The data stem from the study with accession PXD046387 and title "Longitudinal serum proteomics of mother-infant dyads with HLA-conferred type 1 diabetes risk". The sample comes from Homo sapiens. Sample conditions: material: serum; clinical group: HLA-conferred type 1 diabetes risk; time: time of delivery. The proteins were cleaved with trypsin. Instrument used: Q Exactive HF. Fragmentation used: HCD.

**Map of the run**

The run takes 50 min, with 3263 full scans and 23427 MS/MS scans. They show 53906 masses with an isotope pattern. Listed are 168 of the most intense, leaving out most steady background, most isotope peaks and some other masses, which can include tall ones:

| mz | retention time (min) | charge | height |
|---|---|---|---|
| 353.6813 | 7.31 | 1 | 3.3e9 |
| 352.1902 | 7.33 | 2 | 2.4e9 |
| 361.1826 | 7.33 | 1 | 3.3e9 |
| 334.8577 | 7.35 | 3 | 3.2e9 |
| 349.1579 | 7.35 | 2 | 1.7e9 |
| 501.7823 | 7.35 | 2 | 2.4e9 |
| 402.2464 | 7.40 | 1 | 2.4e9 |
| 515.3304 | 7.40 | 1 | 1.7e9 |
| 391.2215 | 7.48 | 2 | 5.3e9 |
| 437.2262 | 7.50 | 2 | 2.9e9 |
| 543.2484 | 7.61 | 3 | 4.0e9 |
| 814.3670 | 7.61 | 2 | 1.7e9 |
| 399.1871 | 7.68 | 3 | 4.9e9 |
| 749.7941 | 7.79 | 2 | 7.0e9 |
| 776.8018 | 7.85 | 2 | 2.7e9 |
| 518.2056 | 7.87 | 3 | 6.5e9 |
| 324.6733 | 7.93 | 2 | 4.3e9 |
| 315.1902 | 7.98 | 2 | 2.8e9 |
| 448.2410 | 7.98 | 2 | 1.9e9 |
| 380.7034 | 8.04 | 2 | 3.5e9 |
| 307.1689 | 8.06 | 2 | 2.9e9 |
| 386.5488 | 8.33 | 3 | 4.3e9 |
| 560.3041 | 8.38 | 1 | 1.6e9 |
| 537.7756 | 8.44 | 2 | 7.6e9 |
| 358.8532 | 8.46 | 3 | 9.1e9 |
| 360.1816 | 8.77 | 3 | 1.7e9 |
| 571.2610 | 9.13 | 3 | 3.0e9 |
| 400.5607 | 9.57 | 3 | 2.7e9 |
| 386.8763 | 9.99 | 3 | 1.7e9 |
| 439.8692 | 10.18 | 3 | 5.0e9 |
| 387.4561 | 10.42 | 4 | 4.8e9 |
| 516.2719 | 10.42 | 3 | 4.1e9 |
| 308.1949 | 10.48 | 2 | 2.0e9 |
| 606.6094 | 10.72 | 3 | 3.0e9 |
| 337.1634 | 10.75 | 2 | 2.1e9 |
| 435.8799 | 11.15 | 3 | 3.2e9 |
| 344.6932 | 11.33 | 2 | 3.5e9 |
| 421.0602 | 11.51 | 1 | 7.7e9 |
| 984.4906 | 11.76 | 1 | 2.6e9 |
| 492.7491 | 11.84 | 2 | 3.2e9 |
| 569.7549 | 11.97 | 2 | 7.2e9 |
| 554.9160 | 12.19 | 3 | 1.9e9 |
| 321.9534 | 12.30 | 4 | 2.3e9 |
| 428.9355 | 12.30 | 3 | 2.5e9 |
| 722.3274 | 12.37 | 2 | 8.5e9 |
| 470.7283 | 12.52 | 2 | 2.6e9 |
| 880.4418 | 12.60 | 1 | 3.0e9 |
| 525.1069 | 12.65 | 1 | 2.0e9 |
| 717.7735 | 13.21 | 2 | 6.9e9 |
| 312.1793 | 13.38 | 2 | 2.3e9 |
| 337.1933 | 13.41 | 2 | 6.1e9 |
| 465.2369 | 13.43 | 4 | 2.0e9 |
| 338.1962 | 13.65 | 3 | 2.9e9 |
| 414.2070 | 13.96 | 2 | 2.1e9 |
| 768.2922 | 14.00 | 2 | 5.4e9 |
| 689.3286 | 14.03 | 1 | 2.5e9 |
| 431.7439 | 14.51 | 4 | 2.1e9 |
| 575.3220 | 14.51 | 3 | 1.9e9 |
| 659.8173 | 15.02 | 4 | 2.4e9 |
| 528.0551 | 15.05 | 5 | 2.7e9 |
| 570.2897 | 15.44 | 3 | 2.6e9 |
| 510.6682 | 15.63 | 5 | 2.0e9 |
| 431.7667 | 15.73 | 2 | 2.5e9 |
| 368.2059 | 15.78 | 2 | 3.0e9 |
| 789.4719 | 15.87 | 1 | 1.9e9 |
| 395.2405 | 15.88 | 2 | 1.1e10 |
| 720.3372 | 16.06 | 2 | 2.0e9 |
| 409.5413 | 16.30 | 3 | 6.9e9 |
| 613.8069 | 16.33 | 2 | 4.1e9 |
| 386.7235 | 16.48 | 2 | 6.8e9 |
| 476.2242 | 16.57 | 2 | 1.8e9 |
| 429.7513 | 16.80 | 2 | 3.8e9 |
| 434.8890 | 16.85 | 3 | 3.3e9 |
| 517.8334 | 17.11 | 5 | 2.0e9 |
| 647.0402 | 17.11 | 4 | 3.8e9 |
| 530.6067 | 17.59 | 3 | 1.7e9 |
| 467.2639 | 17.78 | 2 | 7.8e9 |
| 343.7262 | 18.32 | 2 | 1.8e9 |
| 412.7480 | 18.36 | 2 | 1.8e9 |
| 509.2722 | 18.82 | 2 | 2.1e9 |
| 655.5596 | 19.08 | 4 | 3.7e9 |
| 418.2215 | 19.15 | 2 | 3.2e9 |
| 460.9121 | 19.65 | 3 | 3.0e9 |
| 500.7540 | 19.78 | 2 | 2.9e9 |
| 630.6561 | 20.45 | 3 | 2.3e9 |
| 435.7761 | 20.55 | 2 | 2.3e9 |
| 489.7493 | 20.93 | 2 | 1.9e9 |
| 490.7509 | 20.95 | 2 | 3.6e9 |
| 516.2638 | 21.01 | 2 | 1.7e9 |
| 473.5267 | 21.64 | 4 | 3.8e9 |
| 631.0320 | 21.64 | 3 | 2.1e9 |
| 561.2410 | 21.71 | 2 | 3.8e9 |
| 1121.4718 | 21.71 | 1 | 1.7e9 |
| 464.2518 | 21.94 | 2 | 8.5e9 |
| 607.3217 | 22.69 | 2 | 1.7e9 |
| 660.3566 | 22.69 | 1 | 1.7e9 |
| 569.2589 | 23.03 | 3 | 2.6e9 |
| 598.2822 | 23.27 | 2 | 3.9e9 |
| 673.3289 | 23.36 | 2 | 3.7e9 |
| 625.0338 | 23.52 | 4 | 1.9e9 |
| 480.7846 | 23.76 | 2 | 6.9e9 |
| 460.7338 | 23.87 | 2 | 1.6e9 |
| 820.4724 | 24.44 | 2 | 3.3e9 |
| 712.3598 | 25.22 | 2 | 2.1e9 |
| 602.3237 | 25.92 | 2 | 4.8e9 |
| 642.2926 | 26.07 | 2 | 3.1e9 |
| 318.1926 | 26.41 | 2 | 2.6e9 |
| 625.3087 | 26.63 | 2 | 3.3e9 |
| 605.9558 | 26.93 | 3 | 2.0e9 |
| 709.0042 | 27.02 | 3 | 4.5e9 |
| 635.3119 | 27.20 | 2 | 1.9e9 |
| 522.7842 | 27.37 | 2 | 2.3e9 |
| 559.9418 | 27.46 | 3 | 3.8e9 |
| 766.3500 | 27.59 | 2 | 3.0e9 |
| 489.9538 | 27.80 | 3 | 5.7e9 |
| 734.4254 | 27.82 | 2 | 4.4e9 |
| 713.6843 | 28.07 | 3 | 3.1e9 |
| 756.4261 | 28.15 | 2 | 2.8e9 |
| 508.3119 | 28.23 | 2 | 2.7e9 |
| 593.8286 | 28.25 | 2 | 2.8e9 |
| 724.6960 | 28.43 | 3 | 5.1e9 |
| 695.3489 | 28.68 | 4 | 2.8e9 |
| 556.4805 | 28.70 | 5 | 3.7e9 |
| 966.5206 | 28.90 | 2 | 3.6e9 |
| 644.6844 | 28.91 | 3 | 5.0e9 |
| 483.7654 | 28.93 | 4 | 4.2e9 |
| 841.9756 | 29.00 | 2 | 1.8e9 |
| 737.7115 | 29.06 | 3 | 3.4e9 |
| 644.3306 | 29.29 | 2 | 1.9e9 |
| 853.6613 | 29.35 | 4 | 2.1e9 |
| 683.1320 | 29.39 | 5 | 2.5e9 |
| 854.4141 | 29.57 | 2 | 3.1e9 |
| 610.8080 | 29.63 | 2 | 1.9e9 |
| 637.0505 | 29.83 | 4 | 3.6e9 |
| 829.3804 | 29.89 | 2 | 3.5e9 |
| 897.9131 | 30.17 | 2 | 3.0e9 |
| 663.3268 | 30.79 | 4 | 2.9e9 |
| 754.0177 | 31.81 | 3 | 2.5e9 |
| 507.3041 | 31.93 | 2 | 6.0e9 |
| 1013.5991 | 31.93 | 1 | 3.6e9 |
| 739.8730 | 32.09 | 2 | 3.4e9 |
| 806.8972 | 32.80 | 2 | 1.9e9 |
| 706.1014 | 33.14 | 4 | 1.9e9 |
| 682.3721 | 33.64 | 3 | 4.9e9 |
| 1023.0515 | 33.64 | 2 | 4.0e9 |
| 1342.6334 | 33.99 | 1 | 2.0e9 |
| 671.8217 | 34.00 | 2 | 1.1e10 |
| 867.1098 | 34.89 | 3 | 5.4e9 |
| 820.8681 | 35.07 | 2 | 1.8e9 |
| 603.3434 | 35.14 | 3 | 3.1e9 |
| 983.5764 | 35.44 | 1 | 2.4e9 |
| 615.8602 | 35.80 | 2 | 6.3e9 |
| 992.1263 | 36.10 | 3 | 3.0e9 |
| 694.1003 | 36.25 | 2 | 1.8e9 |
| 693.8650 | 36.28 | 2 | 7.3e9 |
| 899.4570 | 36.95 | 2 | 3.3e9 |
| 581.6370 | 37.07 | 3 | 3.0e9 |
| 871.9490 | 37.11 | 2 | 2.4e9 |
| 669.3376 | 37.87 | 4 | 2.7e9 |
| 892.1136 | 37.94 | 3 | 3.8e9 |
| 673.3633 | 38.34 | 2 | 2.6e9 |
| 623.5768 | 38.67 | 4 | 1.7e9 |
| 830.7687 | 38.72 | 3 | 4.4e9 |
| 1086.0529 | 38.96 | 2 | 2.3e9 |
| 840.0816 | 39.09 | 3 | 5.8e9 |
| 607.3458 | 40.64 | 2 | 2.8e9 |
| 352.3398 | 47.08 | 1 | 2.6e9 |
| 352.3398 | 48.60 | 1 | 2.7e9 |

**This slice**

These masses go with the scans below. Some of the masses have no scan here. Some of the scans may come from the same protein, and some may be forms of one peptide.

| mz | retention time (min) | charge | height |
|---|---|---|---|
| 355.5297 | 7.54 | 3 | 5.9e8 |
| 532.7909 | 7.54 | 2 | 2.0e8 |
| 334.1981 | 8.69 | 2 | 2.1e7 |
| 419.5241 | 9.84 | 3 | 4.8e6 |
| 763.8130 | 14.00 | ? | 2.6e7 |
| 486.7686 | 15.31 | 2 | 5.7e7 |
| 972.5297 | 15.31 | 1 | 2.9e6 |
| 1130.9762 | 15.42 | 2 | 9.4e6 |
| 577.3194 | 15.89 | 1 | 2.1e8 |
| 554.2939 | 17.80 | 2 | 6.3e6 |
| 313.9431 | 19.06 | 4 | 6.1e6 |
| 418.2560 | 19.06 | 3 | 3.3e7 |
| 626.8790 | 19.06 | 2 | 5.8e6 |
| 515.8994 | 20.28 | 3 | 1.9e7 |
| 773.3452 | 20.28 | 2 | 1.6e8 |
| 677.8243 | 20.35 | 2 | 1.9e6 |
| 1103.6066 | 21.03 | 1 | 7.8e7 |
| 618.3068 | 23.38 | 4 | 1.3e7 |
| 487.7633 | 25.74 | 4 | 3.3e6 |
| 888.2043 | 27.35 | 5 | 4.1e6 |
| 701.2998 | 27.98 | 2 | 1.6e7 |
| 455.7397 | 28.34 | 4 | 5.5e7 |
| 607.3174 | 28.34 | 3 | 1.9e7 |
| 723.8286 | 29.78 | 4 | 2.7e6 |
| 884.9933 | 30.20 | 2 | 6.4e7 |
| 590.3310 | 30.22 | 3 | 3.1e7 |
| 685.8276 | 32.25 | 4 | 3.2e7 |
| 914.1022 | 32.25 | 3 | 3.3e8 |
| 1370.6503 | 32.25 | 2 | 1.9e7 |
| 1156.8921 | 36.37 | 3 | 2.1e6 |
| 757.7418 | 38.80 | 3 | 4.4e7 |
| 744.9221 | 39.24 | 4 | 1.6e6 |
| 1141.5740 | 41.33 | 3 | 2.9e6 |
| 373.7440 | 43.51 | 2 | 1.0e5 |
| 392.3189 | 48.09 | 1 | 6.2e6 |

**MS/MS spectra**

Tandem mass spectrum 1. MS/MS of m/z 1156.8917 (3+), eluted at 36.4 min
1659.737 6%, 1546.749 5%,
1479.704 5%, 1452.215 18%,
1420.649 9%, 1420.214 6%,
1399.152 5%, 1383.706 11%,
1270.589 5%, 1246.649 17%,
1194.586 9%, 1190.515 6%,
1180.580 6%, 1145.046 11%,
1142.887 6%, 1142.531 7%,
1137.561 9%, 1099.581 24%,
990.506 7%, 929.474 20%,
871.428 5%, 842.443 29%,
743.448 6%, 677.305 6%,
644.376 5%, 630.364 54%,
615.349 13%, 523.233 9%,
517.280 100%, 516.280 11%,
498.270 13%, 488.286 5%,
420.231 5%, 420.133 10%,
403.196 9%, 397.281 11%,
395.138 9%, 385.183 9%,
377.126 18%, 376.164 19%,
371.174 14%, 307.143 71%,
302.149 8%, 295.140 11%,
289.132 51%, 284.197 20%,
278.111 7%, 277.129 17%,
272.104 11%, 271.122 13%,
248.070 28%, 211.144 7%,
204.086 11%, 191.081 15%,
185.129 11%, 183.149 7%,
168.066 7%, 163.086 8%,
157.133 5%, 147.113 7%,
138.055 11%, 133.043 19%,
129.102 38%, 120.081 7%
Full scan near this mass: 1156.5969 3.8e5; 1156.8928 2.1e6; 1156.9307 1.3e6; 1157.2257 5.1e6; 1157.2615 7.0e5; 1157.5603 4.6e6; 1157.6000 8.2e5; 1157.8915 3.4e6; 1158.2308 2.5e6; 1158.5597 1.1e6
Peak annotations:
147.113: y1 +K
307.143: y2 +C(cam)
420.231: y3 +I
517.280: y4 +P
630.364: y5 +L
842.443: y7 +PD
929.474: y8 +S
1099.581: y10 +GL
1246.649: y11 +F
1383.706: y12 +H
1145.046: y20++
1194.586: y21++ +V
1452.215: y26++
191.081: b1 +(carb)-F
278.111: b2 +S
1180.580: b10
1270.589: b22++
129.102: y1-H2O
289.132: y2-H2O
403.196: y3-NH3
420.133: b3-H2O
163.086: a1
183.149: int. LP-CO
211.144: int. LP
248.070: int. SC(cam)
302.149: int. PGF
371.174: int. PIC(cam)
376.164: int. SC(cam)K
516.280: int. PGFTI
615.349: int. PGFTIV
120.081: imm F
133.043: imm C(cam)
Top candidate: (carb)-FSC(cam)KPGFTIVGPNSVQC(cam)YHFGLSPDLPIC(cam)K
Match confidence: low, 60%
Alternative assignments: FSC(cam)K(carb)PGFTIVGPNSVQC(cam)YHFGLSPDLPIC(cam)K, very low, 5%
Positional isomers that this scan does not fully resolve.
Protein: Complement factor H (CFH, P08603), if the peptide is right

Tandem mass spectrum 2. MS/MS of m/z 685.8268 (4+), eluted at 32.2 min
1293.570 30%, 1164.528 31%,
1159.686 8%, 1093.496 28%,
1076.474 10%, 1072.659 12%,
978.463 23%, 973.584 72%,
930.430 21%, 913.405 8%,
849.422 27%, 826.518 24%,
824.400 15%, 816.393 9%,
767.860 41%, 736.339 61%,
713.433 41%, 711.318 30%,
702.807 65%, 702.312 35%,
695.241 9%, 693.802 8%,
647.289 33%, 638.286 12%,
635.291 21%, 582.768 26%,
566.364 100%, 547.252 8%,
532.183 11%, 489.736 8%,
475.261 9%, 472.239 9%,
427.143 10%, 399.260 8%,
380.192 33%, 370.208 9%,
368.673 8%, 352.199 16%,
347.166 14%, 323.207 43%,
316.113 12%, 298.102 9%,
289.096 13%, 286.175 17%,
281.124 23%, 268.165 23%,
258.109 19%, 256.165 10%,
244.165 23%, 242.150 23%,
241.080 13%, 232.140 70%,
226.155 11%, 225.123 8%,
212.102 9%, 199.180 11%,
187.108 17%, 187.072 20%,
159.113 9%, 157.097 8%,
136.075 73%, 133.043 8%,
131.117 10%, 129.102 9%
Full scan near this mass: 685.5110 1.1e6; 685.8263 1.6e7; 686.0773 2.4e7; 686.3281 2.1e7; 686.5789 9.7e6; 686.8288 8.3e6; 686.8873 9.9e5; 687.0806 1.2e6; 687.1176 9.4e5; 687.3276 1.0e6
Peak annotations:
232.140: y2 +GR
347.166: y3 +D
475.261: y4 +K
635.291: y5 +C(cam)
736.339: y6 +T
368.673: y6++
849.422: y7 +I
978.463: y8 +E
489.736: y8++
1164.528: y10 +GE
582.768: y10++
1293.570: y11 +E
647.289: y11++
711.318: y12++ +Q
767.860: y13++ +I
824.400: y14++ +L
187.108: b2 +VS
286.175: b3 +V
399.260: b4 +L
816.393: b7 +C(cam)QE
930.430: b8 +N
1093.496: b9 +Y
638.286: y11-H2O++
702.312: y12-H2O++
702.807: y12-NH3++
268.165: b3-H2O
913.405: b8-NH3
1076.474: b9-NH3
159.113: a2
187.072: int. EG
242.150: int. IQ
258.109: int. QE
289.096: int. C(cam)Q
298.102: int. EGE-H2O
316.113: int. EGE
532.183: int. C(cam)QEN
133.043: imm C(cam)
136.075: imm Y
Top candidate: VSVLC(cam)QENYLIQEGEEITC(cam)KDGR
Match confidence: very high, 99%
Protein: Complement factor H (CFH, P08603)

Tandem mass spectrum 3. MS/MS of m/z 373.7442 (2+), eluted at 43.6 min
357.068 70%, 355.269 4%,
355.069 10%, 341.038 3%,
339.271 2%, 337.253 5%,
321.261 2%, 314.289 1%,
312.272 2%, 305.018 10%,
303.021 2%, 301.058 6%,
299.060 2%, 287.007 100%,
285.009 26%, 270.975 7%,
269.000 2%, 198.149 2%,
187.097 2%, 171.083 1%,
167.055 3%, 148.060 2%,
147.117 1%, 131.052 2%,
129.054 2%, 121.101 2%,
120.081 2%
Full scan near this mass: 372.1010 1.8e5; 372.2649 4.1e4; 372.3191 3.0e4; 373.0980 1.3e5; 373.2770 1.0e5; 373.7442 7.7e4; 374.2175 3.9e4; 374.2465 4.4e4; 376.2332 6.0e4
Peak annotations: none made
Top candidate: unknown

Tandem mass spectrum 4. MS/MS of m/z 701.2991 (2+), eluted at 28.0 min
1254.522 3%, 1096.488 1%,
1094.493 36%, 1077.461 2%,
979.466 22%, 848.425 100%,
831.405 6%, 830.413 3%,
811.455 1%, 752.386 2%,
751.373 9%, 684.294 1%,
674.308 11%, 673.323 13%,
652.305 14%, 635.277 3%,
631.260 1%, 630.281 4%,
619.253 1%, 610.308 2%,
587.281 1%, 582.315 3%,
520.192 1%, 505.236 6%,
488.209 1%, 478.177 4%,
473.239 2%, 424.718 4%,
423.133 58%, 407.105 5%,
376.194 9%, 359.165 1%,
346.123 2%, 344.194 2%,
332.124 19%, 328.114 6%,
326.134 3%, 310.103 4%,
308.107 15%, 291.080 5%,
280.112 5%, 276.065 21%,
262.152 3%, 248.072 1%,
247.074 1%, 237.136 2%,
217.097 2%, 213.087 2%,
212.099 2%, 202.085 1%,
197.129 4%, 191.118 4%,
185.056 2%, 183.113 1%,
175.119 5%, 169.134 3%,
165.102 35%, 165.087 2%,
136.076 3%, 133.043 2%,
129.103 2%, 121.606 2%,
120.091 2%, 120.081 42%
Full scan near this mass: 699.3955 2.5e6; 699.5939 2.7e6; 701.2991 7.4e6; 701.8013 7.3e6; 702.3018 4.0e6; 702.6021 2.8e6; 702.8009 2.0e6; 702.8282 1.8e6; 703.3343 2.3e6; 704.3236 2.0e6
Peak annotations:
175.119: y1 +R
262.152: y2 +S
376.194: y3 +N
505.236: y4 +E
652.305: y5 +F
751.373: y6 +V
848.425: y7 +P
424.718: y7++
979.466: y8 +M
1094.493: y9 +D
1254.522: y10 +C(cam)
308.107: b2 +FC(cam)
423.133: b3 +D
359.165: y3-NH3
488.209: y4-NH3
635.277: y5-NH3
830.413: y7-H2O
831.405: y7-NH3
1077.461: y9-NH3
619.253: y10-NH3++
280.112: a2
169.134: int. PV-CO
197.129: int. PV
247.074: int. DM
248.072: int. C(cam)D-CO
276.065: int. C(cam)D
344.194: int. PVF
407.105: int. C(cam)DM
473.239: int. PVFE
587.281: int. PVFEN
120.081: imm F
133.043: imm C(cam)
Top candidate: FC(cam)DMPVFENSR
Match confidence: very high, 99%
Protein: Complement factor H-related protein 4 (CFHR4, Q92496)

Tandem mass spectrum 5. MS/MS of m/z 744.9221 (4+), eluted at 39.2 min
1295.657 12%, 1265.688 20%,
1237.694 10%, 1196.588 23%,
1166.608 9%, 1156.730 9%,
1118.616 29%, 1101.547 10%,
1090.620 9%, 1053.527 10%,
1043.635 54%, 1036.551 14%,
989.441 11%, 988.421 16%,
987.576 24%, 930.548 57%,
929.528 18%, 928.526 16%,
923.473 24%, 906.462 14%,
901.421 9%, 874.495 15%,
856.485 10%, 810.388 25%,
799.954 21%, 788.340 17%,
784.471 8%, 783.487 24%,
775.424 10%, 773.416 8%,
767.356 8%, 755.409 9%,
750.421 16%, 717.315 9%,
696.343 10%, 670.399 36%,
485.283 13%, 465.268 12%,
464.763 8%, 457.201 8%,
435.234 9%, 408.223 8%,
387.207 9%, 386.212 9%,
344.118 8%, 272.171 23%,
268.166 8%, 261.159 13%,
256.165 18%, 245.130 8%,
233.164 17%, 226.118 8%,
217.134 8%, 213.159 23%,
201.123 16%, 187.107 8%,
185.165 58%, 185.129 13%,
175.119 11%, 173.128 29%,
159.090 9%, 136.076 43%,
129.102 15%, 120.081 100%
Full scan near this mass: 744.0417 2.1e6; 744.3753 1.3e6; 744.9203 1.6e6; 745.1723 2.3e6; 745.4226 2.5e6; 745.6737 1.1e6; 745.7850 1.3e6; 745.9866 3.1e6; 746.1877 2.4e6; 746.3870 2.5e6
Peak annotations:
272.171: y2 +RP
386.212: y3 +N
485.283: y4 +V
670.399: y6 +GK
783.487: y7 +L
930.548: y8 +F
1043.635: y9 +L
1156.730: y10 +I
750.421: y13++ +DNN
799.954: y14++ +V
213.159: b2 +LV
874.495: b7
987.576: b8 +L
1118.616: b9 +M
1265.688: b10 +F
1237.694: b21-H2O++
185.165: a2
1090.620: a9
217.134: int. PF-CO
233.164: int. FL-CO
245.130: int. PF
261.159: int. FL
344.118: int. DNN
457.201: int. DNNI
120.081: imm F
Top candidate: LVFNRPFLMFIVDNNILFLGKVNRP
Match confidence: very high, 99%
Protein: Plasma serine protease inhibitor (SERPINA5, P05154)

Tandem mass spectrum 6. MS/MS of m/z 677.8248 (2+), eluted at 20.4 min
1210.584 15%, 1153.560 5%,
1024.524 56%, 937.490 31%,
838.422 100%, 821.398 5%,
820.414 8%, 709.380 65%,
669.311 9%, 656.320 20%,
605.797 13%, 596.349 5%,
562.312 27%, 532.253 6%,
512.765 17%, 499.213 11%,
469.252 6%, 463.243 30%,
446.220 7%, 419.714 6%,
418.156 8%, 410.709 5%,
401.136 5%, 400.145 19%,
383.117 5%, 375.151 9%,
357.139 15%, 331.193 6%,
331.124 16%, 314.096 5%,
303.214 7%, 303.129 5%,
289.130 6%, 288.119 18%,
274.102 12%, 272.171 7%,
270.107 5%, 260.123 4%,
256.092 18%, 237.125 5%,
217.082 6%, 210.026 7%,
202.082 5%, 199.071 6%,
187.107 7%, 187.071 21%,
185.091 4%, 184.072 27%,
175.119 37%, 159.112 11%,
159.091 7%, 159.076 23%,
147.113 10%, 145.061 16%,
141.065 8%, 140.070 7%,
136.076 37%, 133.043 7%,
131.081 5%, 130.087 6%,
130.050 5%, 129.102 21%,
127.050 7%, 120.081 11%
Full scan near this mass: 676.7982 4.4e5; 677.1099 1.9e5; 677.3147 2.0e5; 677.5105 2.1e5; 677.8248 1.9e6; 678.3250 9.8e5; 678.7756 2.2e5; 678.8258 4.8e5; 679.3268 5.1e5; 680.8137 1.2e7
Peak annotations:
175.119: y1 +R
303.214: y2 +K
463.243: y3 +C(cam)
562.312: y4 +V
709.380: y5 +F
838.422: y6 +E
419.714: y6++
937.490: y7 +V
469.252: y7++
1024.524: y8 +S
512.765: y8++
1153.560: y9 +E
1210.584: y10 +G
605.797: y10++
145.061: b1 +(carb)-T
202.082: b2 +G
331.124: b3 +E
418.156: b4 +S
446.220: y3-NH3
820.414: y6-H2O
821.398: y6-NH3
410.709: y6-H2O++
184.072: b2-H2O
400.145: b4-H2O
499.213: b5-H2O
303.129: a3
669.311: prec-NH3++
159.076: int. GE-CO
159.112: int. SV-CO
187.071: int. GE
187.107: int. SV
199.071: int. ES-H2O
217.082: int. ES
256.092: int. GES-H2O
274.102: int. GES
289.130: int. C(cam)K
120.081: imm F
133.043: imm C(cam)
Top candidate: (carb)-TGESVEFVC(cam)KR
Match confidence: high, 90%
Protein: Complement factor H (CFH, P08603)

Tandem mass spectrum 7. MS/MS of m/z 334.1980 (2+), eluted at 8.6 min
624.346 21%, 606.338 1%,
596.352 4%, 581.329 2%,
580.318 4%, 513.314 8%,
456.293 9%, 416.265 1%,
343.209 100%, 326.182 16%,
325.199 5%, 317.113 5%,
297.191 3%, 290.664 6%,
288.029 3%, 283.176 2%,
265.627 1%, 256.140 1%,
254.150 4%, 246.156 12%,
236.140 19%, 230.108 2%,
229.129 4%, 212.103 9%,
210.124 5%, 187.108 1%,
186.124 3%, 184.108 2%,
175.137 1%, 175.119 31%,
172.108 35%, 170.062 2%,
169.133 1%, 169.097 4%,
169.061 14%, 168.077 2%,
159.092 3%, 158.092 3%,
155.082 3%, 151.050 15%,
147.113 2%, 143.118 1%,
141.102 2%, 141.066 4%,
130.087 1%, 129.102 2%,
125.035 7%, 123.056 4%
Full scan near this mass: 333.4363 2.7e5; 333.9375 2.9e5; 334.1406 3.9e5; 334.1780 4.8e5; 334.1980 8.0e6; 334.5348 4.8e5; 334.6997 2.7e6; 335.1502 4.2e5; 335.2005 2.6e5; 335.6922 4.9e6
Peak annotations:
175.119: y1 +R
246.156: y2 +A
343.209: y3 +P
456.293: y4 +I
513.314: y5 +G
596.352: y6 +T(-h2o)
155.082: b2 +AT(-h2o)
212.103: b3 +G
158.092: y1-NH3
229.129: y2-NH3
325.199: y3-H2O
326.182: y3-NH3
184.108: a3
123.056: int. T(-h2o)G-H2O
141.066: int. T(-h2o)G
141.102: int. PA-CO
169.097: int. PA
236.140: int. T(-h2o)GI-H2O
254.150: int. T(-h2o)GI
Top candidate: AT(-h2o)GIPAR
Match confidence: high, 90%
Protein: Immunoglobulin kappa variable 3-11 (IGKV3-11, P04433) (or a close relative)

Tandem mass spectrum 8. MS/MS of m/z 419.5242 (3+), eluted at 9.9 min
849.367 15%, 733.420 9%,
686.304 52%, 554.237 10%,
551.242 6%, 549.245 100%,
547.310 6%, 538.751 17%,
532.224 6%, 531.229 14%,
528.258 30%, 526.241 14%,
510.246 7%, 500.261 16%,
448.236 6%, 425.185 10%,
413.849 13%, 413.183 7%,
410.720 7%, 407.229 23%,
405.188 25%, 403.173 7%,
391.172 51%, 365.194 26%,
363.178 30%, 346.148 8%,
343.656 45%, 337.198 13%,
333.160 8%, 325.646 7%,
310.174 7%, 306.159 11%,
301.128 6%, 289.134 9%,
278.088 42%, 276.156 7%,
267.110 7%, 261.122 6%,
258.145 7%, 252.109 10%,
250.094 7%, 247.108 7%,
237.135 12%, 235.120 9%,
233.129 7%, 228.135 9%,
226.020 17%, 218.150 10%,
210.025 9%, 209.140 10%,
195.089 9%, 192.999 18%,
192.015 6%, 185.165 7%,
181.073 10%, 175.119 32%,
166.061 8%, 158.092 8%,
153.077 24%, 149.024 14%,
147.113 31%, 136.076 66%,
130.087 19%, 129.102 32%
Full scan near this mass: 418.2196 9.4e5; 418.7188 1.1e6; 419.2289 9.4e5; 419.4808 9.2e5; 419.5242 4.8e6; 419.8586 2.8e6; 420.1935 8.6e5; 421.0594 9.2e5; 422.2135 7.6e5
Peak annotations:
175.119: y1 +R
306.159: y2 +M
549.245: y4 +EN
686.304: y5 +H
343.656: y5++
849.367: y6 +Y
425.185: y6++
538.751: y9++ +GGL
181.073: b1 +(carb)-H
158.092: y1-NH3
289.134: y2-NH3
403.173: y3-NH3
531.229: y4-H2O
532.224: y4-NH3
153.077: a1
413.849: prec-NH3+++
228.135: int. GGL
267.110: int. HE
301.128: int. YH
136.076: imm Y
Top candidate: (carb)-HGGLYHENMR
Match confidence: high, 85%
Protein: Complement factor H (CFH, P08603)

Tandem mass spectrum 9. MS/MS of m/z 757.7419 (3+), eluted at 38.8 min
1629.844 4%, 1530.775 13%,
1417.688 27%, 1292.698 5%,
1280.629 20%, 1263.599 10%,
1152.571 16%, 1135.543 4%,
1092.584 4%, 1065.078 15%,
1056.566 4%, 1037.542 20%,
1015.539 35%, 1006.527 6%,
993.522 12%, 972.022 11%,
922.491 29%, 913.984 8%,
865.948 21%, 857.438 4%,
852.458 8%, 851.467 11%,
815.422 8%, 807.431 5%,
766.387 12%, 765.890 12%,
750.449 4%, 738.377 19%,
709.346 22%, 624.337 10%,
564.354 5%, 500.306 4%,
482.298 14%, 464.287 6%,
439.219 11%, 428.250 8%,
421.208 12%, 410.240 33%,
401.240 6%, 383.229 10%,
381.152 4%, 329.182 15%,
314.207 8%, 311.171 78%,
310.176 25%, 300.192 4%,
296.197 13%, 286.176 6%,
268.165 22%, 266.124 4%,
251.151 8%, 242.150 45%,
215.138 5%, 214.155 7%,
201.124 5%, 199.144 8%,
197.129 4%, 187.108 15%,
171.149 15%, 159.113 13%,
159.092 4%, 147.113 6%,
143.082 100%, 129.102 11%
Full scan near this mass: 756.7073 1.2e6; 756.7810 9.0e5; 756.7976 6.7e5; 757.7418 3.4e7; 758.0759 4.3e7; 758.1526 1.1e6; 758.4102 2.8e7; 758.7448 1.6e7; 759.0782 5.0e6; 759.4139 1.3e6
Peak annotations:
147.113: y1 +K
310.176: y2 +Y
439.219: y3 +E
624.337: y5 +GK
738.377: y6 +N
851.467: y7 +L
1037.542: y8 +W
1152.571: y9 +D
1280.629: y10 +Q
1417.688: y11 +H
709.346: y11++
1530.775: y12 +L
765.890: y12++
1629.844: y13 +V
815.422: y13++
865.948: y14++ +T
922.491: y15++ +L
972.022: y16++ +V
1015.539: y17++ +S
1065.078: y18++ +V
143.082: b1 +(carb)-V
242.150: b2 +V
329.182: b3 +S
428.250: b4 +V
129.102: y1-H2O
421.208: y3-H2O
1135.543: y9-NH3
1263.599: y10-NH3
857.438: y14-NH3++
913.984: y15-NH3++
1006.527: y17-H2O++
1056.566: y18-NH3++
311.171: b3-H2O
410.240: b4-H2O
214.155: a2
159.113: int. VS-CO
187.108: int. VS
197.129: int. LT-H2O
201.124: int. TV
215.138: int. LT
251.151: int. LH
266.124: int. HQ
268.165: int. VSV-H2O
286.176: int. VSV
296.197: int. VLT-H2O
300.192: int. SVL
314.207: int. VLT
381.152: int. HQD
401.240: int. SVLT
159.092: imm W
766.387: y12++ M+1
Top candidate: (carb)-VVSVLTVLHQDWLNGKEYK
Match confidence: high, 85%
Protein: Immunoglobulin gamma-1 heavy chain (P0DOX5) (or a close relative)

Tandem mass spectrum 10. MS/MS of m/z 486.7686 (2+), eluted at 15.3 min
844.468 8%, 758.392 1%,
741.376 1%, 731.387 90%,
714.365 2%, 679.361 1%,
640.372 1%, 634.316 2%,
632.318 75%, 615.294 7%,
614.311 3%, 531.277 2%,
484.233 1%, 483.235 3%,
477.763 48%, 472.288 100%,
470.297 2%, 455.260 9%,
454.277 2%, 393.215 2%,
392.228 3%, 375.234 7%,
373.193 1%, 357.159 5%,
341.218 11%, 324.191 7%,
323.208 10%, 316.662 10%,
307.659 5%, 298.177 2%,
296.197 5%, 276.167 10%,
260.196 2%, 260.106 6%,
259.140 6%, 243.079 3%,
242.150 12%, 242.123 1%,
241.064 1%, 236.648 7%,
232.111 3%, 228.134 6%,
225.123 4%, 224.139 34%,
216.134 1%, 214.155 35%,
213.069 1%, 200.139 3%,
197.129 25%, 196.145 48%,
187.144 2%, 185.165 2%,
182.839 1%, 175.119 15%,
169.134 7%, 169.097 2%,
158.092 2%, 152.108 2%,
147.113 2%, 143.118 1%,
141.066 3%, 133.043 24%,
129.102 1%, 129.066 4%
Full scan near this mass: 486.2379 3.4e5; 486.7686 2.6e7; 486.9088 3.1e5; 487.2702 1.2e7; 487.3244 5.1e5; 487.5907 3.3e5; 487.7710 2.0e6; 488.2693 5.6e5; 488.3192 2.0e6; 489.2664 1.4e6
Peak annotations:
175.119: y1 +R
276.167: y2 +T
375.234: y3 +V
472.288: y4 +P
236.648: y4++
632.318: y5 +C(cam)
316.662: y5++
731.387: y6 +V
844.468: y7 +L
242.150: b2 +QL
341.218: b3 +V
158.092: y1-NH3
259.140: y2-NH3
454.277: y4-H2O
455.260: y4-NH3
228.134: y4-NH3++
614.311: y5-H2O
615.294: y5-NH3
307.659: y5-H2O++
714.365: y6-NH3
224.139: b2-H2O
225.123: b2-NH3
323.208: b3-H2O
324.191: b3-NH3
483.235: b4-H2O
679.361: b6-H2O
214.155: a2
477.763: prec-H2O++
169.134: int. PV-CO
197.129: int. PV
232.111: int. VC(cam)-CO
260.106: int. VC(cam)
298.177: int. PVT
357.159: int. VC(cam)P
373.193: int. LVC(cam)
133.043: imm C(cam)
Top candidate: QLVC(cam)PVTR
Match confidence: very high, 99%
Protein: Carboxypeptidase N subunit 2 (CPN2, P22792)

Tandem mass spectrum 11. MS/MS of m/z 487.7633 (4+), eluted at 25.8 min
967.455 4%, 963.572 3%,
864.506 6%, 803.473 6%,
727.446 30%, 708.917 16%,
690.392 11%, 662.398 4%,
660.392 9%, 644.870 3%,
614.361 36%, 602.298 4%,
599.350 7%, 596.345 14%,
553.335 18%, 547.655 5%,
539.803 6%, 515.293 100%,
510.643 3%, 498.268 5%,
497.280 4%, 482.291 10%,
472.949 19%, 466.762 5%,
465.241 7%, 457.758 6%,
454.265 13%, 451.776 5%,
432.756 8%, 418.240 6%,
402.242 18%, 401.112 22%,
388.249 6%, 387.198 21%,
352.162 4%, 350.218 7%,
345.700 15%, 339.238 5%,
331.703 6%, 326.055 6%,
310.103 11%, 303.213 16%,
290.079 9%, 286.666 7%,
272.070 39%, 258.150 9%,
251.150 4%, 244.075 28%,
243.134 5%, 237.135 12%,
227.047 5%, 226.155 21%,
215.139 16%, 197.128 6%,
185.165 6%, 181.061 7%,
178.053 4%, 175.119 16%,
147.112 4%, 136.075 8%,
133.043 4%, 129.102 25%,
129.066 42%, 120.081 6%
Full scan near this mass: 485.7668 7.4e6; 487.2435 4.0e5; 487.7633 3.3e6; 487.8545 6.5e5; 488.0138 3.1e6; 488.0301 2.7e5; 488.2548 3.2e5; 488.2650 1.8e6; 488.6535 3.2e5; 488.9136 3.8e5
Peak annotations:
147.112: y1 +K
303.213: y2 +R
418.240: y3 +D
515.293: y4 +P
258.150: y4++
614.361: y5 +V
727.446: y6 +L
864.506: y7 +H
432.756: y7++
963.572: y8 +V
482.291: y8++
539.803: y9++ +D
596.345: y10++ +I
660.392: y11++ +K
708.917: y12++ +P
472.949: y12+++
510.643: y13+++ +L
290.079: b2 +EC(cam)
129.102: y1-H2O
497.280: y4-H2O
498.268: y4-NH3
272.070: b2-H2O
401.112: b3-H2O
967.455: b8-H2O
602.298: b10-H2O++
197.128: int. VP
215.139: int. EL-CO
226.155: int. PK
237.135: int. VH
243.134: int. EL
251.150: int. HL
339.238: int. LPK
350.218: int. VHL
352.162: int. DVH
454.265: int. PKID
553.335: int. PKIDV
690.392: int. PKIDVH
133.043: imm C(cam)
Top candidate: EC(cam)ELPKIDVHLVPDRK
Match confidence: very high, 99%
Protein: Complement factor H (CFH, P08603)

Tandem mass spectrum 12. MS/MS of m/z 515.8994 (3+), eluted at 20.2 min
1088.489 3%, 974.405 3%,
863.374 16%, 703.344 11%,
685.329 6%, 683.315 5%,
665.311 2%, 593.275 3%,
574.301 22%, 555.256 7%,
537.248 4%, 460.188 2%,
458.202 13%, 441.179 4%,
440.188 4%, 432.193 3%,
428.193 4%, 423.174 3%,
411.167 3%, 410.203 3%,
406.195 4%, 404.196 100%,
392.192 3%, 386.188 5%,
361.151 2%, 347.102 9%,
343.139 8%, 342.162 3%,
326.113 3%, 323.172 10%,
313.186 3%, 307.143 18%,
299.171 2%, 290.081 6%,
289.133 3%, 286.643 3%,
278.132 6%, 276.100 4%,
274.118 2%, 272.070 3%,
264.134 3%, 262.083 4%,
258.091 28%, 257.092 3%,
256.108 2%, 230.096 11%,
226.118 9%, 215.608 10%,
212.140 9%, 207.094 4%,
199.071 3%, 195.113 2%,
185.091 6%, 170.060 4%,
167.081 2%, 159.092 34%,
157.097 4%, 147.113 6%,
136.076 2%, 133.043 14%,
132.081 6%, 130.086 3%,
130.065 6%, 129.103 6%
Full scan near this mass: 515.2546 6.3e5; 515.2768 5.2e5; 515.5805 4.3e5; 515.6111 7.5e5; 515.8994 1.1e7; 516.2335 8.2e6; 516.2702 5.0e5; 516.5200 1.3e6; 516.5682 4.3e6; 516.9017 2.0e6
Peak annotations:
147.113: y1 +K
307.143: y2 +C(cam)
404.196: y3 +P
574.301: y5 +GL
703.344: y6 +E
863.374: y7 +C(cam)
432.193: y7++
1088.489: y9 +PQ
593.275: y10++ +P
274.118: b2 +WS
361.151: b3 +S
458.202: b4 +P
555.256: b5 +P
683.315: b6 +Q
129.103: y1-H2O
130.086: y1-NH3
289.133: y2-H2O
386.188: y3-H2O
685.329: y6-H2O
974.405: y8-NH3
256.108: b2-H2O
343.139: b3-H2O
440.188: b4-H2O
537.248: b5-H2O
665.311: b6-H2O
157.097: int. SP-CO
167.081: int. SP-H2O
185.091: int. SP
195.113: int. PP
226.118: int. PQ
230.096: int. PC(cam)-CO
258.091: int. PC(cam)
272.070: int. C(cam)E-H2O
290.081: int. C(cam)E
323.172: int. PPQ
347.102: int. C(cam)EG
410.203: int. SPPQ
460.188: int. C(cam)EGL
133.043: imm C(cam)
159.092: imm W
Top candidate: WSSPPQC(cam)EGLPC(cam)K
Match confidence: very high, 99%
Protein: Complement factor H (CFH, P08603)

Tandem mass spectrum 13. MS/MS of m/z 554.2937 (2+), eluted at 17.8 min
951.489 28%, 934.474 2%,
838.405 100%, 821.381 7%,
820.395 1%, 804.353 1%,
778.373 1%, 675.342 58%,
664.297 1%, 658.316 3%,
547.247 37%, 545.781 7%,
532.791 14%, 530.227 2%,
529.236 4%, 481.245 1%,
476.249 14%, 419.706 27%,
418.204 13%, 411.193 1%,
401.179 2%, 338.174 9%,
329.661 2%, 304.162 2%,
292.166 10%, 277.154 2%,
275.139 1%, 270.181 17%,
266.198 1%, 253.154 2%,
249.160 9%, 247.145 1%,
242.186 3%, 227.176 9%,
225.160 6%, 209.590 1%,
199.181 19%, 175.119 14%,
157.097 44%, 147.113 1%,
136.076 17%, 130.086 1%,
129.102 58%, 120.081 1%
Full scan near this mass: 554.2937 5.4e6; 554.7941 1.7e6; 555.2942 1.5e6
Peak annotations:
175.119: y1 +R
304.162: y2 +E
418.204: y3 +N
547.247: y4 +E
675.342: y5 +K
338.174: y5++
838.405: y6 +Y
419.706: y6++
951.489: y7 +I
476.249: y7++
157.097: b1 +(carb)-I
270.181: b2 +I
401.179: y3-NH3
529.236: y4-H2O
658.316: y5-NH3
329.661: y5-NH3++
820.395: y6-H2O
821.381: y6-NH3
411.193: y6-NH3++
129.102: a1
242.186: a2
545.781: prec-NH3++
249.160: int. IY-CO
277.154: int. IY
292.166: int. YK
136.076: imm Y
Top candidate: (carb)-IIYKENER
Match confidence: high, 90%
Protein: Complement factor H (CFH, P08603)

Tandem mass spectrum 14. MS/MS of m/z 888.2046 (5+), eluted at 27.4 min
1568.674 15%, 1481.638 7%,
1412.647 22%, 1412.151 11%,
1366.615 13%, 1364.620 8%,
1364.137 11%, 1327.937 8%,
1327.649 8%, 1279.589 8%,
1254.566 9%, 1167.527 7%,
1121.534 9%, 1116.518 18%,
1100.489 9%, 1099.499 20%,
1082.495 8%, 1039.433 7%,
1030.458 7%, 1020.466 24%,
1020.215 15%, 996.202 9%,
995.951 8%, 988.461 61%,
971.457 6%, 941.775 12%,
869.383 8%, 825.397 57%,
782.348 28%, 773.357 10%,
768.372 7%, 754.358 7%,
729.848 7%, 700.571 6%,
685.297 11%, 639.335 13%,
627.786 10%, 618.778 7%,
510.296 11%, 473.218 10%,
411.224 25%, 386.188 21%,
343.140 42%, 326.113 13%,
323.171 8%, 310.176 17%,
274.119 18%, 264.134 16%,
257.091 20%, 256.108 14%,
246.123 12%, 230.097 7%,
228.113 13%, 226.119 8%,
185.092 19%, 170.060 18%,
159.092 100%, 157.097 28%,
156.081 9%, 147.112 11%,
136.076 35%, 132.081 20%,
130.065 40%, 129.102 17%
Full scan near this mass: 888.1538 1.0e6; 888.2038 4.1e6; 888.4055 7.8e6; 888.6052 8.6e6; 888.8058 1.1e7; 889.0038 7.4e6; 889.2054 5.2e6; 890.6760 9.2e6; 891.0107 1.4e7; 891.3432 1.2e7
Peak annotations:
147.112: y1 +K
310.176: y2 +Y
411.224: y3 +T
510.296: y4 +V
639.335: y5 +E
768.372: y6 +E
825.397: y7 +G
988.461: y8 +Y
1116.518: y9 +Q
1279.589: y10 +Y
1366.615: y11 +S
1481.638: y12 +D
1568.674: y13 +S
1412.151: y25++
941.775: y25+++
274.119: b2 +WS
129.102: y1-H2O
1099.499: y9-NH3
256.108: b2-H2O
343.140: b3-H2O
246.123: a2
157.097: int. GV
185.092: int. SP
226.119: int. PQ
323.171: int. PPQ
386.188: int. PC(cam)K
473.218: int. PC(cam)KS
685.297: int. PQC(cam)EGL
136.076: imm Y
159.092: imm W
1412.647: y25++ M+1
Top candidate: WSSPPQC(cam)EGLPC(cam)KSPPEISHGVVAHMSDSYQYGEEVTYK
Match confidence: high, 90%
Protein: Complement factor H (CFH, P08603)

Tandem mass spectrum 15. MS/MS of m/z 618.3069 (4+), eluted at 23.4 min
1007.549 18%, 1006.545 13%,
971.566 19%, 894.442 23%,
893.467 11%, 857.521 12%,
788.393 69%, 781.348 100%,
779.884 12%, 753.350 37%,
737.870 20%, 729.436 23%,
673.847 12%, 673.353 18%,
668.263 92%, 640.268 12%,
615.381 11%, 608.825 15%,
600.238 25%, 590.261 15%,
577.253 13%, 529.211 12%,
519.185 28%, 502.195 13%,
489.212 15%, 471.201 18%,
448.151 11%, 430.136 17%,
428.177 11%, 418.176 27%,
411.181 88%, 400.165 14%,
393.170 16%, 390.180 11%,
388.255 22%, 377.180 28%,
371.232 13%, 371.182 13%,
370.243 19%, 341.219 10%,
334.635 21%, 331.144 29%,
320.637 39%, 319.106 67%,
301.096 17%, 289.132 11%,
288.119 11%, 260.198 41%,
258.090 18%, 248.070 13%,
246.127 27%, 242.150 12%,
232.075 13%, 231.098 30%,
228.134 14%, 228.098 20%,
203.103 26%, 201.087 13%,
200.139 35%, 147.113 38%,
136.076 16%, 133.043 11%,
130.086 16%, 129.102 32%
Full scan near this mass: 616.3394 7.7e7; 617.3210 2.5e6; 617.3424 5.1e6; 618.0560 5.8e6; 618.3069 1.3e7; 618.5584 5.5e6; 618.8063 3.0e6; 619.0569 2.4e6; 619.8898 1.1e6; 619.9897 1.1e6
Peak annotations:
147.113: y1 +K
260.198: y2 +L
388.255: y3 +Q
615.381: y5 +NI
857.521: y7 +KN
971.566: y8 +N
608.825: y10++ +NM
673.353: y11++ +E
737.870: y12++ +E
788.393: y13++ +T
411.181: b3 +C(cam)IH
668.263: b5 +PC(cam)
334.635: b5++
781.348: b6 +I
894.442: b7 +I
129.102: y1-H2O
130.086: y1-NH3
370.243: y3-H2O
371.232: y3-NH3
779.884: y13-NH3++
393.170: b3-H2O
133.043: a1
246.127: a2
640.268: a5
753.350: a6
200.139: int. NI-CO
203.103: int. TE-CO
228.134: int. NI
231.098: int. TE
242.150: int. IQ
258.090: int. PC(cam)
Top candidate: C(cam)IHPC(cam)IITEENMNKNNIQLK as its M+1 isotope
Match confidence: very high, 99%
Protein: Complement factor H-related protein 4 (CFHR4, Q92496)

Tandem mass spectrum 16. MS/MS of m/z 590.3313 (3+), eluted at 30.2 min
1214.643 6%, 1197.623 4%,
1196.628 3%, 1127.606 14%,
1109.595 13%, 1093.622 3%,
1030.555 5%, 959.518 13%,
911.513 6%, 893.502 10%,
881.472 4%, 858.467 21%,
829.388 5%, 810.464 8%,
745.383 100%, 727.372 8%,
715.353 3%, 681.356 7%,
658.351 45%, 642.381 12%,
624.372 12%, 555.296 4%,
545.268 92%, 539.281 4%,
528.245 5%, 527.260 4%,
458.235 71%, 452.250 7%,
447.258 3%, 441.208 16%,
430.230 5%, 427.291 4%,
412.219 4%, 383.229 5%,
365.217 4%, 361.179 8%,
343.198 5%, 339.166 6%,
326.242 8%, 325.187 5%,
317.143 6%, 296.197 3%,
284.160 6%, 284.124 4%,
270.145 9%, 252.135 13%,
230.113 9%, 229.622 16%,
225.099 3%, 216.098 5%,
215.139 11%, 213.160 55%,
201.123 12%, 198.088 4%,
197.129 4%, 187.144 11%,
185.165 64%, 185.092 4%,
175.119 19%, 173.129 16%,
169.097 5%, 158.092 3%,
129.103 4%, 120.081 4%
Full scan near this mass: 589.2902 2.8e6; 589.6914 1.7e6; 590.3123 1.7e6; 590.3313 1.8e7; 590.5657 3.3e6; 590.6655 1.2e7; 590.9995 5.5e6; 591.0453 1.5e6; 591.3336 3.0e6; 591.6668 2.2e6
Peak annotations:
175.119: y1 +R
361.179: y3 +GE
458.235: y4 +P
229.622: y4++
545.268: y5 +S
658.351: y6 +L
745.383: y7 +S
858.467: y8 +L
959.518: y9 +T
1030.555: y10 +A
1127.606: y11 +P
1214.643: y12 +S
213.160: b2 +IV
326.242: b3 +L
427.291: b4 +T
642.381: b6 +QS
810.464: b8 +PA
911.513: b9 +T
158.092: y1-NH3
441.208: y4-NH3
527.260: y5-H2O
528.245: y5-NH3
727.372: y7-H2O
1109.595: y11-H2O
555.296: y11-H2O++
1196.628: y12-H2O
624.372: b6-H2O
893.502: b9-H2O
1093.622: b11-H2O
185.165: a2
169.097: int. PA
173.129: int. LS-CO
185.092: int. SP
187.144: int. LT-CO
197.129: int. LT-H2O
198.088: int. QS-H2O
201.123: int. LS
215.139: int. LT
216.098: int. QS
230.113: int. TQ
252.135: int. PAT-H2O
270.145: int. PAT
284.124: int. PGE
317.143: int. TQS
325.187: int. LTQ-H2O
343.198: int. LTQ
383.229: int. PATL
430.230: int. LTQS
1197.623: y12-H2O M+1
Top candidate: IVLTQSPATLSLSPGER
Match confidence: very high, 99%
Protein: Immunoglobulin kappa variable 3-11 (IGKV3-11, P04433) (or a close relative)

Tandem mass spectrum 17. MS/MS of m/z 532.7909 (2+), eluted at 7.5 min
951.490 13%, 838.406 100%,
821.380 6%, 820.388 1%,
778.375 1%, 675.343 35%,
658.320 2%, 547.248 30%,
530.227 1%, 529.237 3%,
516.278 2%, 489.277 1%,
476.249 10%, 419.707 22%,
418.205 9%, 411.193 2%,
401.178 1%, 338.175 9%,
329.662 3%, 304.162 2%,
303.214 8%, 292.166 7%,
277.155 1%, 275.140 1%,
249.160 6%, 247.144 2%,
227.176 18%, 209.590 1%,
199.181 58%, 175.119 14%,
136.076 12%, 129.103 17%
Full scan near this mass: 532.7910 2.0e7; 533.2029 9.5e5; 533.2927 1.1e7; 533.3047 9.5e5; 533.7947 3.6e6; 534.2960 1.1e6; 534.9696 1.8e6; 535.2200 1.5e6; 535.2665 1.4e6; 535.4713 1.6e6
Compared with scan 13, the neutral mass is about 43.01 Da lighter. Shared peaks include scan 13's y3, y4, y5, y5++, y6, y6++, y7 and y7++. Shifted by that mass: that scan's b2 to 227.176.
Peak annotations:
175.119: y1 +R
304.162: y2 +E
418.205: y3 +N
547.248: y4 +E
675.343: y5 +K
338.175: y5++
838.406: y6 +Y
419.707: y6++
951.490: y7 +I
476.249: y7++
227.176: b2 +II
401.178: y3-NH3
529.237: y4-H2O
658.320: y5-NH3
329.662: y5-NH3++
820.388: y6-H2O
821.380: y6-NH3
411.193: y6-NH3++
199.181: a2
249.160: int. IY-CO
277.155: int. IY
292.166: int. YK
136.076: imm Y
Top candidate: IIYKENER
Match confidence: very high, 99%
Protein: Complement factor H (CFH, P08603)

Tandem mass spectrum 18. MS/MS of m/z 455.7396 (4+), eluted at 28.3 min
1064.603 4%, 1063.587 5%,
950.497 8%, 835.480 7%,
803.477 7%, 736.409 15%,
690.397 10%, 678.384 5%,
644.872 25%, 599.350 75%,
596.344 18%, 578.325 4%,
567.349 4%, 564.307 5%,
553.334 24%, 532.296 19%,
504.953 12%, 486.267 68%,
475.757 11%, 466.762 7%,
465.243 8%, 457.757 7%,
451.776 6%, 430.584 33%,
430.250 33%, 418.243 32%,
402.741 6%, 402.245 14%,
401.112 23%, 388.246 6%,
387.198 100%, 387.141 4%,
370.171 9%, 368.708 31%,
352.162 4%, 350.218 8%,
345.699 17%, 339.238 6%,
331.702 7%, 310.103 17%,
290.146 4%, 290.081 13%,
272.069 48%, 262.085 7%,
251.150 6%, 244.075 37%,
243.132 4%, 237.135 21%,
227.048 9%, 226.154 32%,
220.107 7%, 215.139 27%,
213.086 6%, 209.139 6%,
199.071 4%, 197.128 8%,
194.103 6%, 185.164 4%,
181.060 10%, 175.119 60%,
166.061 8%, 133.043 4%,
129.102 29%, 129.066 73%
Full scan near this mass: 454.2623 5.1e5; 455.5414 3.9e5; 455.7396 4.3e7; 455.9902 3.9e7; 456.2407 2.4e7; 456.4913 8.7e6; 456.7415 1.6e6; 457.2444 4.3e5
Against scan 11, the neutral mass is about 128.09 Da lighter. Recurring here: that scan's b2. Shifted by that mass, divided by the ion's charge: that scan's y2 to 175.119 (y1 here), y3 to 290.146 (y2 here), y4 to 387.198 (y3 here), y4++ to 194.103 (y3++ here), y5 to 486.267 (y4 here).
Peak annotations:
175.119: y1 +R
290.146: y2 +D
387.198: y3 +P
194.103: y3++
486.267: y4 +V
599.350: y5 +L
736.409: y6 +H
368.708: y6++
835.480: y7 +V
418.243: y7++
950.497: y8 +D
475.757: y8++
1063.587: y9 +I
532.296: y9++
596.344: y10++ +K
644.872: y11++ +P
430.250: y11+++
564.307: y14+++ +C(cam)EL
290.081: b2 +EC(cam)
370.171: y3-NH3
272.069: b2-H2O
401.112: b3-H2O
262.085: a2
197.128: int. VP
209.139: int. VH-CO
213.086: int. PD
215.139: int. EL-CO
226.154: int. PK
237.135: int. VH
243.132: int. EL
251.150: int. HL
339.238: int. LPK
350.218: int. VHL
352.162: int. DVH
465.243: int. IDVH
553.334: int. PKIDV
690.397: int. PKIDVH
133.043: imm C(cam)
430.584: y11+++ M+1
Top candidate: EC(cam)ELPKIDVHLVPDR
Match confidence: very high, 99%
Protein: Complement factor H (CFH, P08603)

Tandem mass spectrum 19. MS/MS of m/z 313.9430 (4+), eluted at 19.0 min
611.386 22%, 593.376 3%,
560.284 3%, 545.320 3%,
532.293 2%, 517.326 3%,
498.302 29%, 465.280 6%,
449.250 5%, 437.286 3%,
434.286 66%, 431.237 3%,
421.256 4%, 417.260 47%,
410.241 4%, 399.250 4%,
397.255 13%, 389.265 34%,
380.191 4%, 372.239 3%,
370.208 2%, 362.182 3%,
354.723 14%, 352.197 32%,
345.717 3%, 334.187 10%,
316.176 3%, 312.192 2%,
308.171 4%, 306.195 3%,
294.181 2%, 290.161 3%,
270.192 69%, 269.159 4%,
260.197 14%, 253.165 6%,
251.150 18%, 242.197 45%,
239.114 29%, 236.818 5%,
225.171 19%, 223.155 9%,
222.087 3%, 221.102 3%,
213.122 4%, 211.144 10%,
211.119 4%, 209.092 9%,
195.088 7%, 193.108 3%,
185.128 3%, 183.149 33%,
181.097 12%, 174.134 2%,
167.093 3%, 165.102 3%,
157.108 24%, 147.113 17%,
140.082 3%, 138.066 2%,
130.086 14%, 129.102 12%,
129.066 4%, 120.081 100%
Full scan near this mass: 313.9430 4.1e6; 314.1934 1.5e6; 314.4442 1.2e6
Peak annotations:
147.113: y1 +K
260.197: y2 +L
397.255: y3 +H
498.302: y4 +T
611.386: y5 +L
306.195: y5++
354.723: y6++ +P
236.818: y6+++
270.192: b2 +RL
417.260: b3 +F
545.320: b4 +Q
129.102: y1-H2O
130.086: y1-NH3
593.376: y5-H2O
345.717: y6-H2O++
410.241: y7-NH3++
253.165: b2-NH3
399.250: b3-H2O
242.197: a2
389.265: a3
517.326: a4
183.149: int. PL-CO
211.119: int. TH-CO
211.144: int. PL
221.102: int. TH-H2O
223.155: int. HL-CO
239.114: int. TH
251.150: int. HL
294.181: int. PLT-H2O
312.192: int. PLT
334.187: int. LTH-H2O
352.197: int. LTH
449.250: int. PLTH
465.280: int. LTHL
120.081: imm F
Top candidate: RLFQPLTHLK
Match confidence: very high, 99%
Protein: Carboxypeptidase N subunit 2 (CPN2, P22792)

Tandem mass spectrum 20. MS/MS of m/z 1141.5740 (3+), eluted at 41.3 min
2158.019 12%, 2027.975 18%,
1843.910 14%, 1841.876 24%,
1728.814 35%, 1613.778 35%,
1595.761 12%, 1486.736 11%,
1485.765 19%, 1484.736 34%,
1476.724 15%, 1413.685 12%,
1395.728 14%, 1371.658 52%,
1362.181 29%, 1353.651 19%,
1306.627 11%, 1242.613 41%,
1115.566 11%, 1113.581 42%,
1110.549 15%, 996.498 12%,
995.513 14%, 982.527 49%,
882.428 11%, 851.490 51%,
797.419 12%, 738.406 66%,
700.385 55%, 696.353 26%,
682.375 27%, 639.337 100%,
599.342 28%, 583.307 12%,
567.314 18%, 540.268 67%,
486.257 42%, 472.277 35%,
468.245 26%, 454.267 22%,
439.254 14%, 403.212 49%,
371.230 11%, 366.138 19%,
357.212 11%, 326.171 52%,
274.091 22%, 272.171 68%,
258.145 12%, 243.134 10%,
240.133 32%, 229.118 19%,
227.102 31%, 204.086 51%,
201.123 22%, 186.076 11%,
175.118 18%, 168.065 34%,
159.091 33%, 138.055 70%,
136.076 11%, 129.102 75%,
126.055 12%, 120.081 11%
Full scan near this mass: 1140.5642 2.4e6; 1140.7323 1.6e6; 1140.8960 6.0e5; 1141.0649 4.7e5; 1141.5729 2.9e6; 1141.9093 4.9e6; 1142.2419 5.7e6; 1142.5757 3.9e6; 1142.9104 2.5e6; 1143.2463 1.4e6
Peak annotations:
175.118: y1 +R
272.171: y2 +P
403.212: y3 +M
540.268: y4 +H
639.337: y5 +V
738.406: y6 +V
851.490: y7 +L
982.527: y8 +M
1113.581: y9 +M
1242.613: y10 +E
1371.658: y11 +E
1484.736: y12 +L
1613.778: y13 +E
1728.814: y14 +D
1841.876: y15 +L
2027.975: y16 +W
1362.181: y22++
229.118: b2 +VE
357.212: b3 +K
486.257: b4 +E
599.342: b5 +L
700.385: b6 +T
1395.728: b12
1353.651: y11-H2O
1595.761: y13-H2O
468.245: b4-H2O
682.375: b6-H2O
201.123: a2
227.102: int. PE
240.133: int. EK-H2O
243.134: int. EL
258.145: int. EK
326.171: int. PEV
371.230: int. KEL
439.254: int. PEVL
472.277: int. KELT
567.314: int. PEVLQ
696.353: int. PEVLQE
159.091: imm W
Top candidate: VEKELTPEVLQEWLDELEEMMLVVHMPR
Match confidence: very high, 99%
Protein: Antithrombin-III (SERPINC1, P01008)

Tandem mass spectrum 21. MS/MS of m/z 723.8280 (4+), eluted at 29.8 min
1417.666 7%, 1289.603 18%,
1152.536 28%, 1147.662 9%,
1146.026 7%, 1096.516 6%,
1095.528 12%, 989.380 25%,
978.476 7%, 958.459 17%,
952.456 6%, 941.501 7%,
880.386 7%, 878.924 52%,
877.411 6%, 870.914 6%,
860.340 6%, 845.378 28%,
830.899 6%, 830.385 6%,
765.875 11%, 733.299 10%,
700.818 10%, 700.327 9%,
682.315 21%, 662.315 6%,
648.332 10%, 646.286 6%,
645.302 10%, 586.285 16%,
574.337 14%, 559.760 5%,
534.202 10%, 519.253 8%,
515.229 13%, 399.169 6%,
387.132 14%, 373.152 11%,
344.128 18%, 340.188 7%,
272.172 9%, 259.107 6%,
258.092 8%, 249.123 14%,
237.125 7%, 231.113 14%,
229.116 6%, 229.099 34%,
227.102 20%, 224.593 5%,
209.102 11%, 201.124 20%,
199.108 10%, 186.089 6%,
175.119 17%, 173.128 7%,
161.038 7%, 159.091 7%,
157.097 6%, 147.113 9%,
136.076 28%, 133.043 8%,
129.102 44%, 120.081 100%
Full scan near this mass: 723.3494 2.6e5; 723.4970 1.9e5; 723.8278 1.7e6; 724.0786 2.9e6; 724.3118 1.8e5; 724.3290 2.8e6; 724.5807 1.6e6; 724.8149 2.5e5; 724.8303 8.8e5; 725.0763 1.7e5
Peak annotations:
175.119: y1 +R
519.253: y4 +ENT
682.315: y5 +Y
845.378: y6 +Y
958.459: y7 +L
1095.528: y8 +H
1152.536: y9 +G
1289.603: y10 +H
645.302: y10++
1417.666: y11 +Q
765.875: y12++ +I
878.924: y14++ +PE
586.285: y14+++
952.456: y15++ +F
344.128: b3 +C(pyrocam)IS
860.340: b7
989.380: b8 +E
700.818: y11-NH3++
229.099: a2
173.128: int. IS-CO
199.108: int. PE-CO
201.124: int. IS
227.102: int. PE
258.092: int. PC(cam)
340.188: int. PEI
387.132: int. PC(cam)E
515.229: int. KPC(cam)E
534.202: int. PC(cam)EF
120.081: imm F
133.043: imm C(cam)
136.076: imm Y
Top candidate: C(pyrocam)ISMKPC(cam)EFPEIQHGHLYYENTR
Match confidence: moderate, 70%
Protein: Complement factor H-related protein 4 (CFHR4, Q92496), if the peptide is right

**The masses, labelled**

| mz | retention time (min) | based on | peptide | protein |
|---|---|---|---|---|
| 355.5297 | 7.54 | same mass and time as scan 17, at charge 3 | IIYKENER | CFH |
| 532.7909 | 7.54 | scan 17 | IIYKENER | CFH |
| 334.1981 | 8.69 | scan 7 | AT(-h2o)GIPAR | IGKV3-11 (or a close relative) |
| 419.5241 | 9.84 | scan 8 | (carb)-HGGLYHENMR | CFH |
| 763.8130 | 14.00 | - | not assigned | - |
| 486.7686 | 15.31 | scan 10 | QLVC(cam)PVTR | CPN2 |
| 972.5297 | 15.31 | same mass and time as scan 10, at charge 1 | QLVC(cam)PVTR | CPN2 |
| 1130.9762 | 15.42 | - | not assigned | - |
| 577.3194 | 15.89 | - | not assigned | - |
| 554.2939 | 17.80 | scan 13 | (carb)-IIYKENER | CFH |
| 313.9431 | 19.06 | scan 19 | RLFQPLTHLK | CPN2 |
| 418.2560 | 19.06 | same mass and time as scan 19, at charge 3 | RLFQPLTHLK | CPN2 |
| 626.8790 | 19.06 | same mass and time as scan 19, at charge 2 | RLFQPLTHLK | CPN2 |
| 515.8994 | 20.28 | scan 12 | WSSPPQC(cam)EGLPC(cam)K | CFH |
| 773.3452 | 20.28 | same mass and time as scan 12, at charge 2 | WSSPPQC(cam)EGLPC(cam)K | CFH |
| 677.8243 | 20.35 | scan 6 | (carb)-TGESVEFVC(cam)KR | CFH |
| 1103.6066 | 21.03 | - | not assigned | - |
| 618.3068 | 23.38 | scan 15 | C(cam)IHPC(cam)IITEENMNKNNIQLK as its M+1 isotope | CFHR4 |
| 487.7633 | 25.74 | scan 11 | EC(cam)ELPKIDVHLVPDRK | CFH |
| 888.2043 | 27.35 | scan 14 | WSSPPQC(cam)EGLPC(cam)KSPPEISHGVVAHMSDSYQYGEEVTYK | CFH |
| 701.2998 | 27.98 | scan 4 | FC(cam)DMPVFENSR | CFHR4 |
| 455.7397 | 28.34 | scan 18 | EC(cam)ELPKIDVHLVPDR | CFH |
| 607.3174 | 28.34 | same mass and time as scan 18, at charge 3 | EC(cam)ELPKIDVHLVPDR | CFH |
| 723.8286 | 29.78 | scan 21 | C(pyrocam)ISMKPC(cam)EFPEIQHGHLYYENTR (uncertain) | CFHR4, if the peptide is right |
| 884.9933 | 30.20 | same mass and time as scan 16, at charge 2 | IVLTQSPATLSLSPGER | IGKV3-11 (or a close relative) |
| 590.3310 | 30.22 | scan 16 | IVLTQSPATLSLSPGER | IGKV3-11 (or a close relative) |
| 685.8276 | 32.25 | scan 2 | VSVLC(cam)QENYLIQEGEEITC(cam)KDGR | CFH |
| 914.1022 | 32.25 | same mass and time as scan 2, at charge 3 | VSVLC(cam)QENYLIQEGEEITC(cam)KDGR | CFH |
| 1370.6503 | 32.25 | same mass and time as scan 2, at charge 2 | VSVLC(cam)QENYLIQEGEEITC(cam)KDGR | CFH |
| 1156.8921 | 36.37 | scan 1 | (carb)-FSC(cam)KPGFTIVGPNSVQC(cam)YHFGLSPDLPIC(cam)K (uncertain) | CFH, if the peptide is right |
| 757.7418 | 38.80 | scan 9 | (carb)-VVSVLTVLHQDWLNGKEYK | Immunoglobulin gamma-1 heavy chain (P0DOX5) (or a close relative) |
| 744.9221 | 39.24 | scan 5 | LVFNRPFLMFIVDNNILFLGKVNRP | SERPINA5 |
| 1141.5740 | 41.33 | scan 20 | VEKELTPEVLQEWLDELEEMMLVVHMPR | SERPINC1 |
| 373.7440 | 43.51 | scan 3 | not assigned | - |
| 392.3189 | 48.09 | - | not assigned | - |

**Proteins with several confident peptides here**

- Scans 2, 6, 8, 11, 12, 13, 14, 17 and 18: 8 peptides of Complement factor H (CFH, P08603). These scans cover residues 225-232, 332-341, 568-583, 835-857, 920-958 and 1193-1203 of its 1231 residues. Scan 1 may belong here too.
- Scans 4 and 15: 2 peptides of Complement factor H-related protein 4 (CFHR4, Q92496). These scans cover residues 148-158 and 512-531 of its 578 residues. Scan 21 may belong here too.
- Scans 7 and 16: 2 peptides of Immunoglobulin kappa variable 3-11 (IGKV3-11, P04433). These scans cover residues 22-38 and 75-81 of its 115 residues. Each could also come from a close relative.
- Scans 10 and 19: 2 peptides of Carboxypeptidase N subunit 2 (CPN2, P22792). These scans cover residues 163-172 and 442-449 of its 545 residues.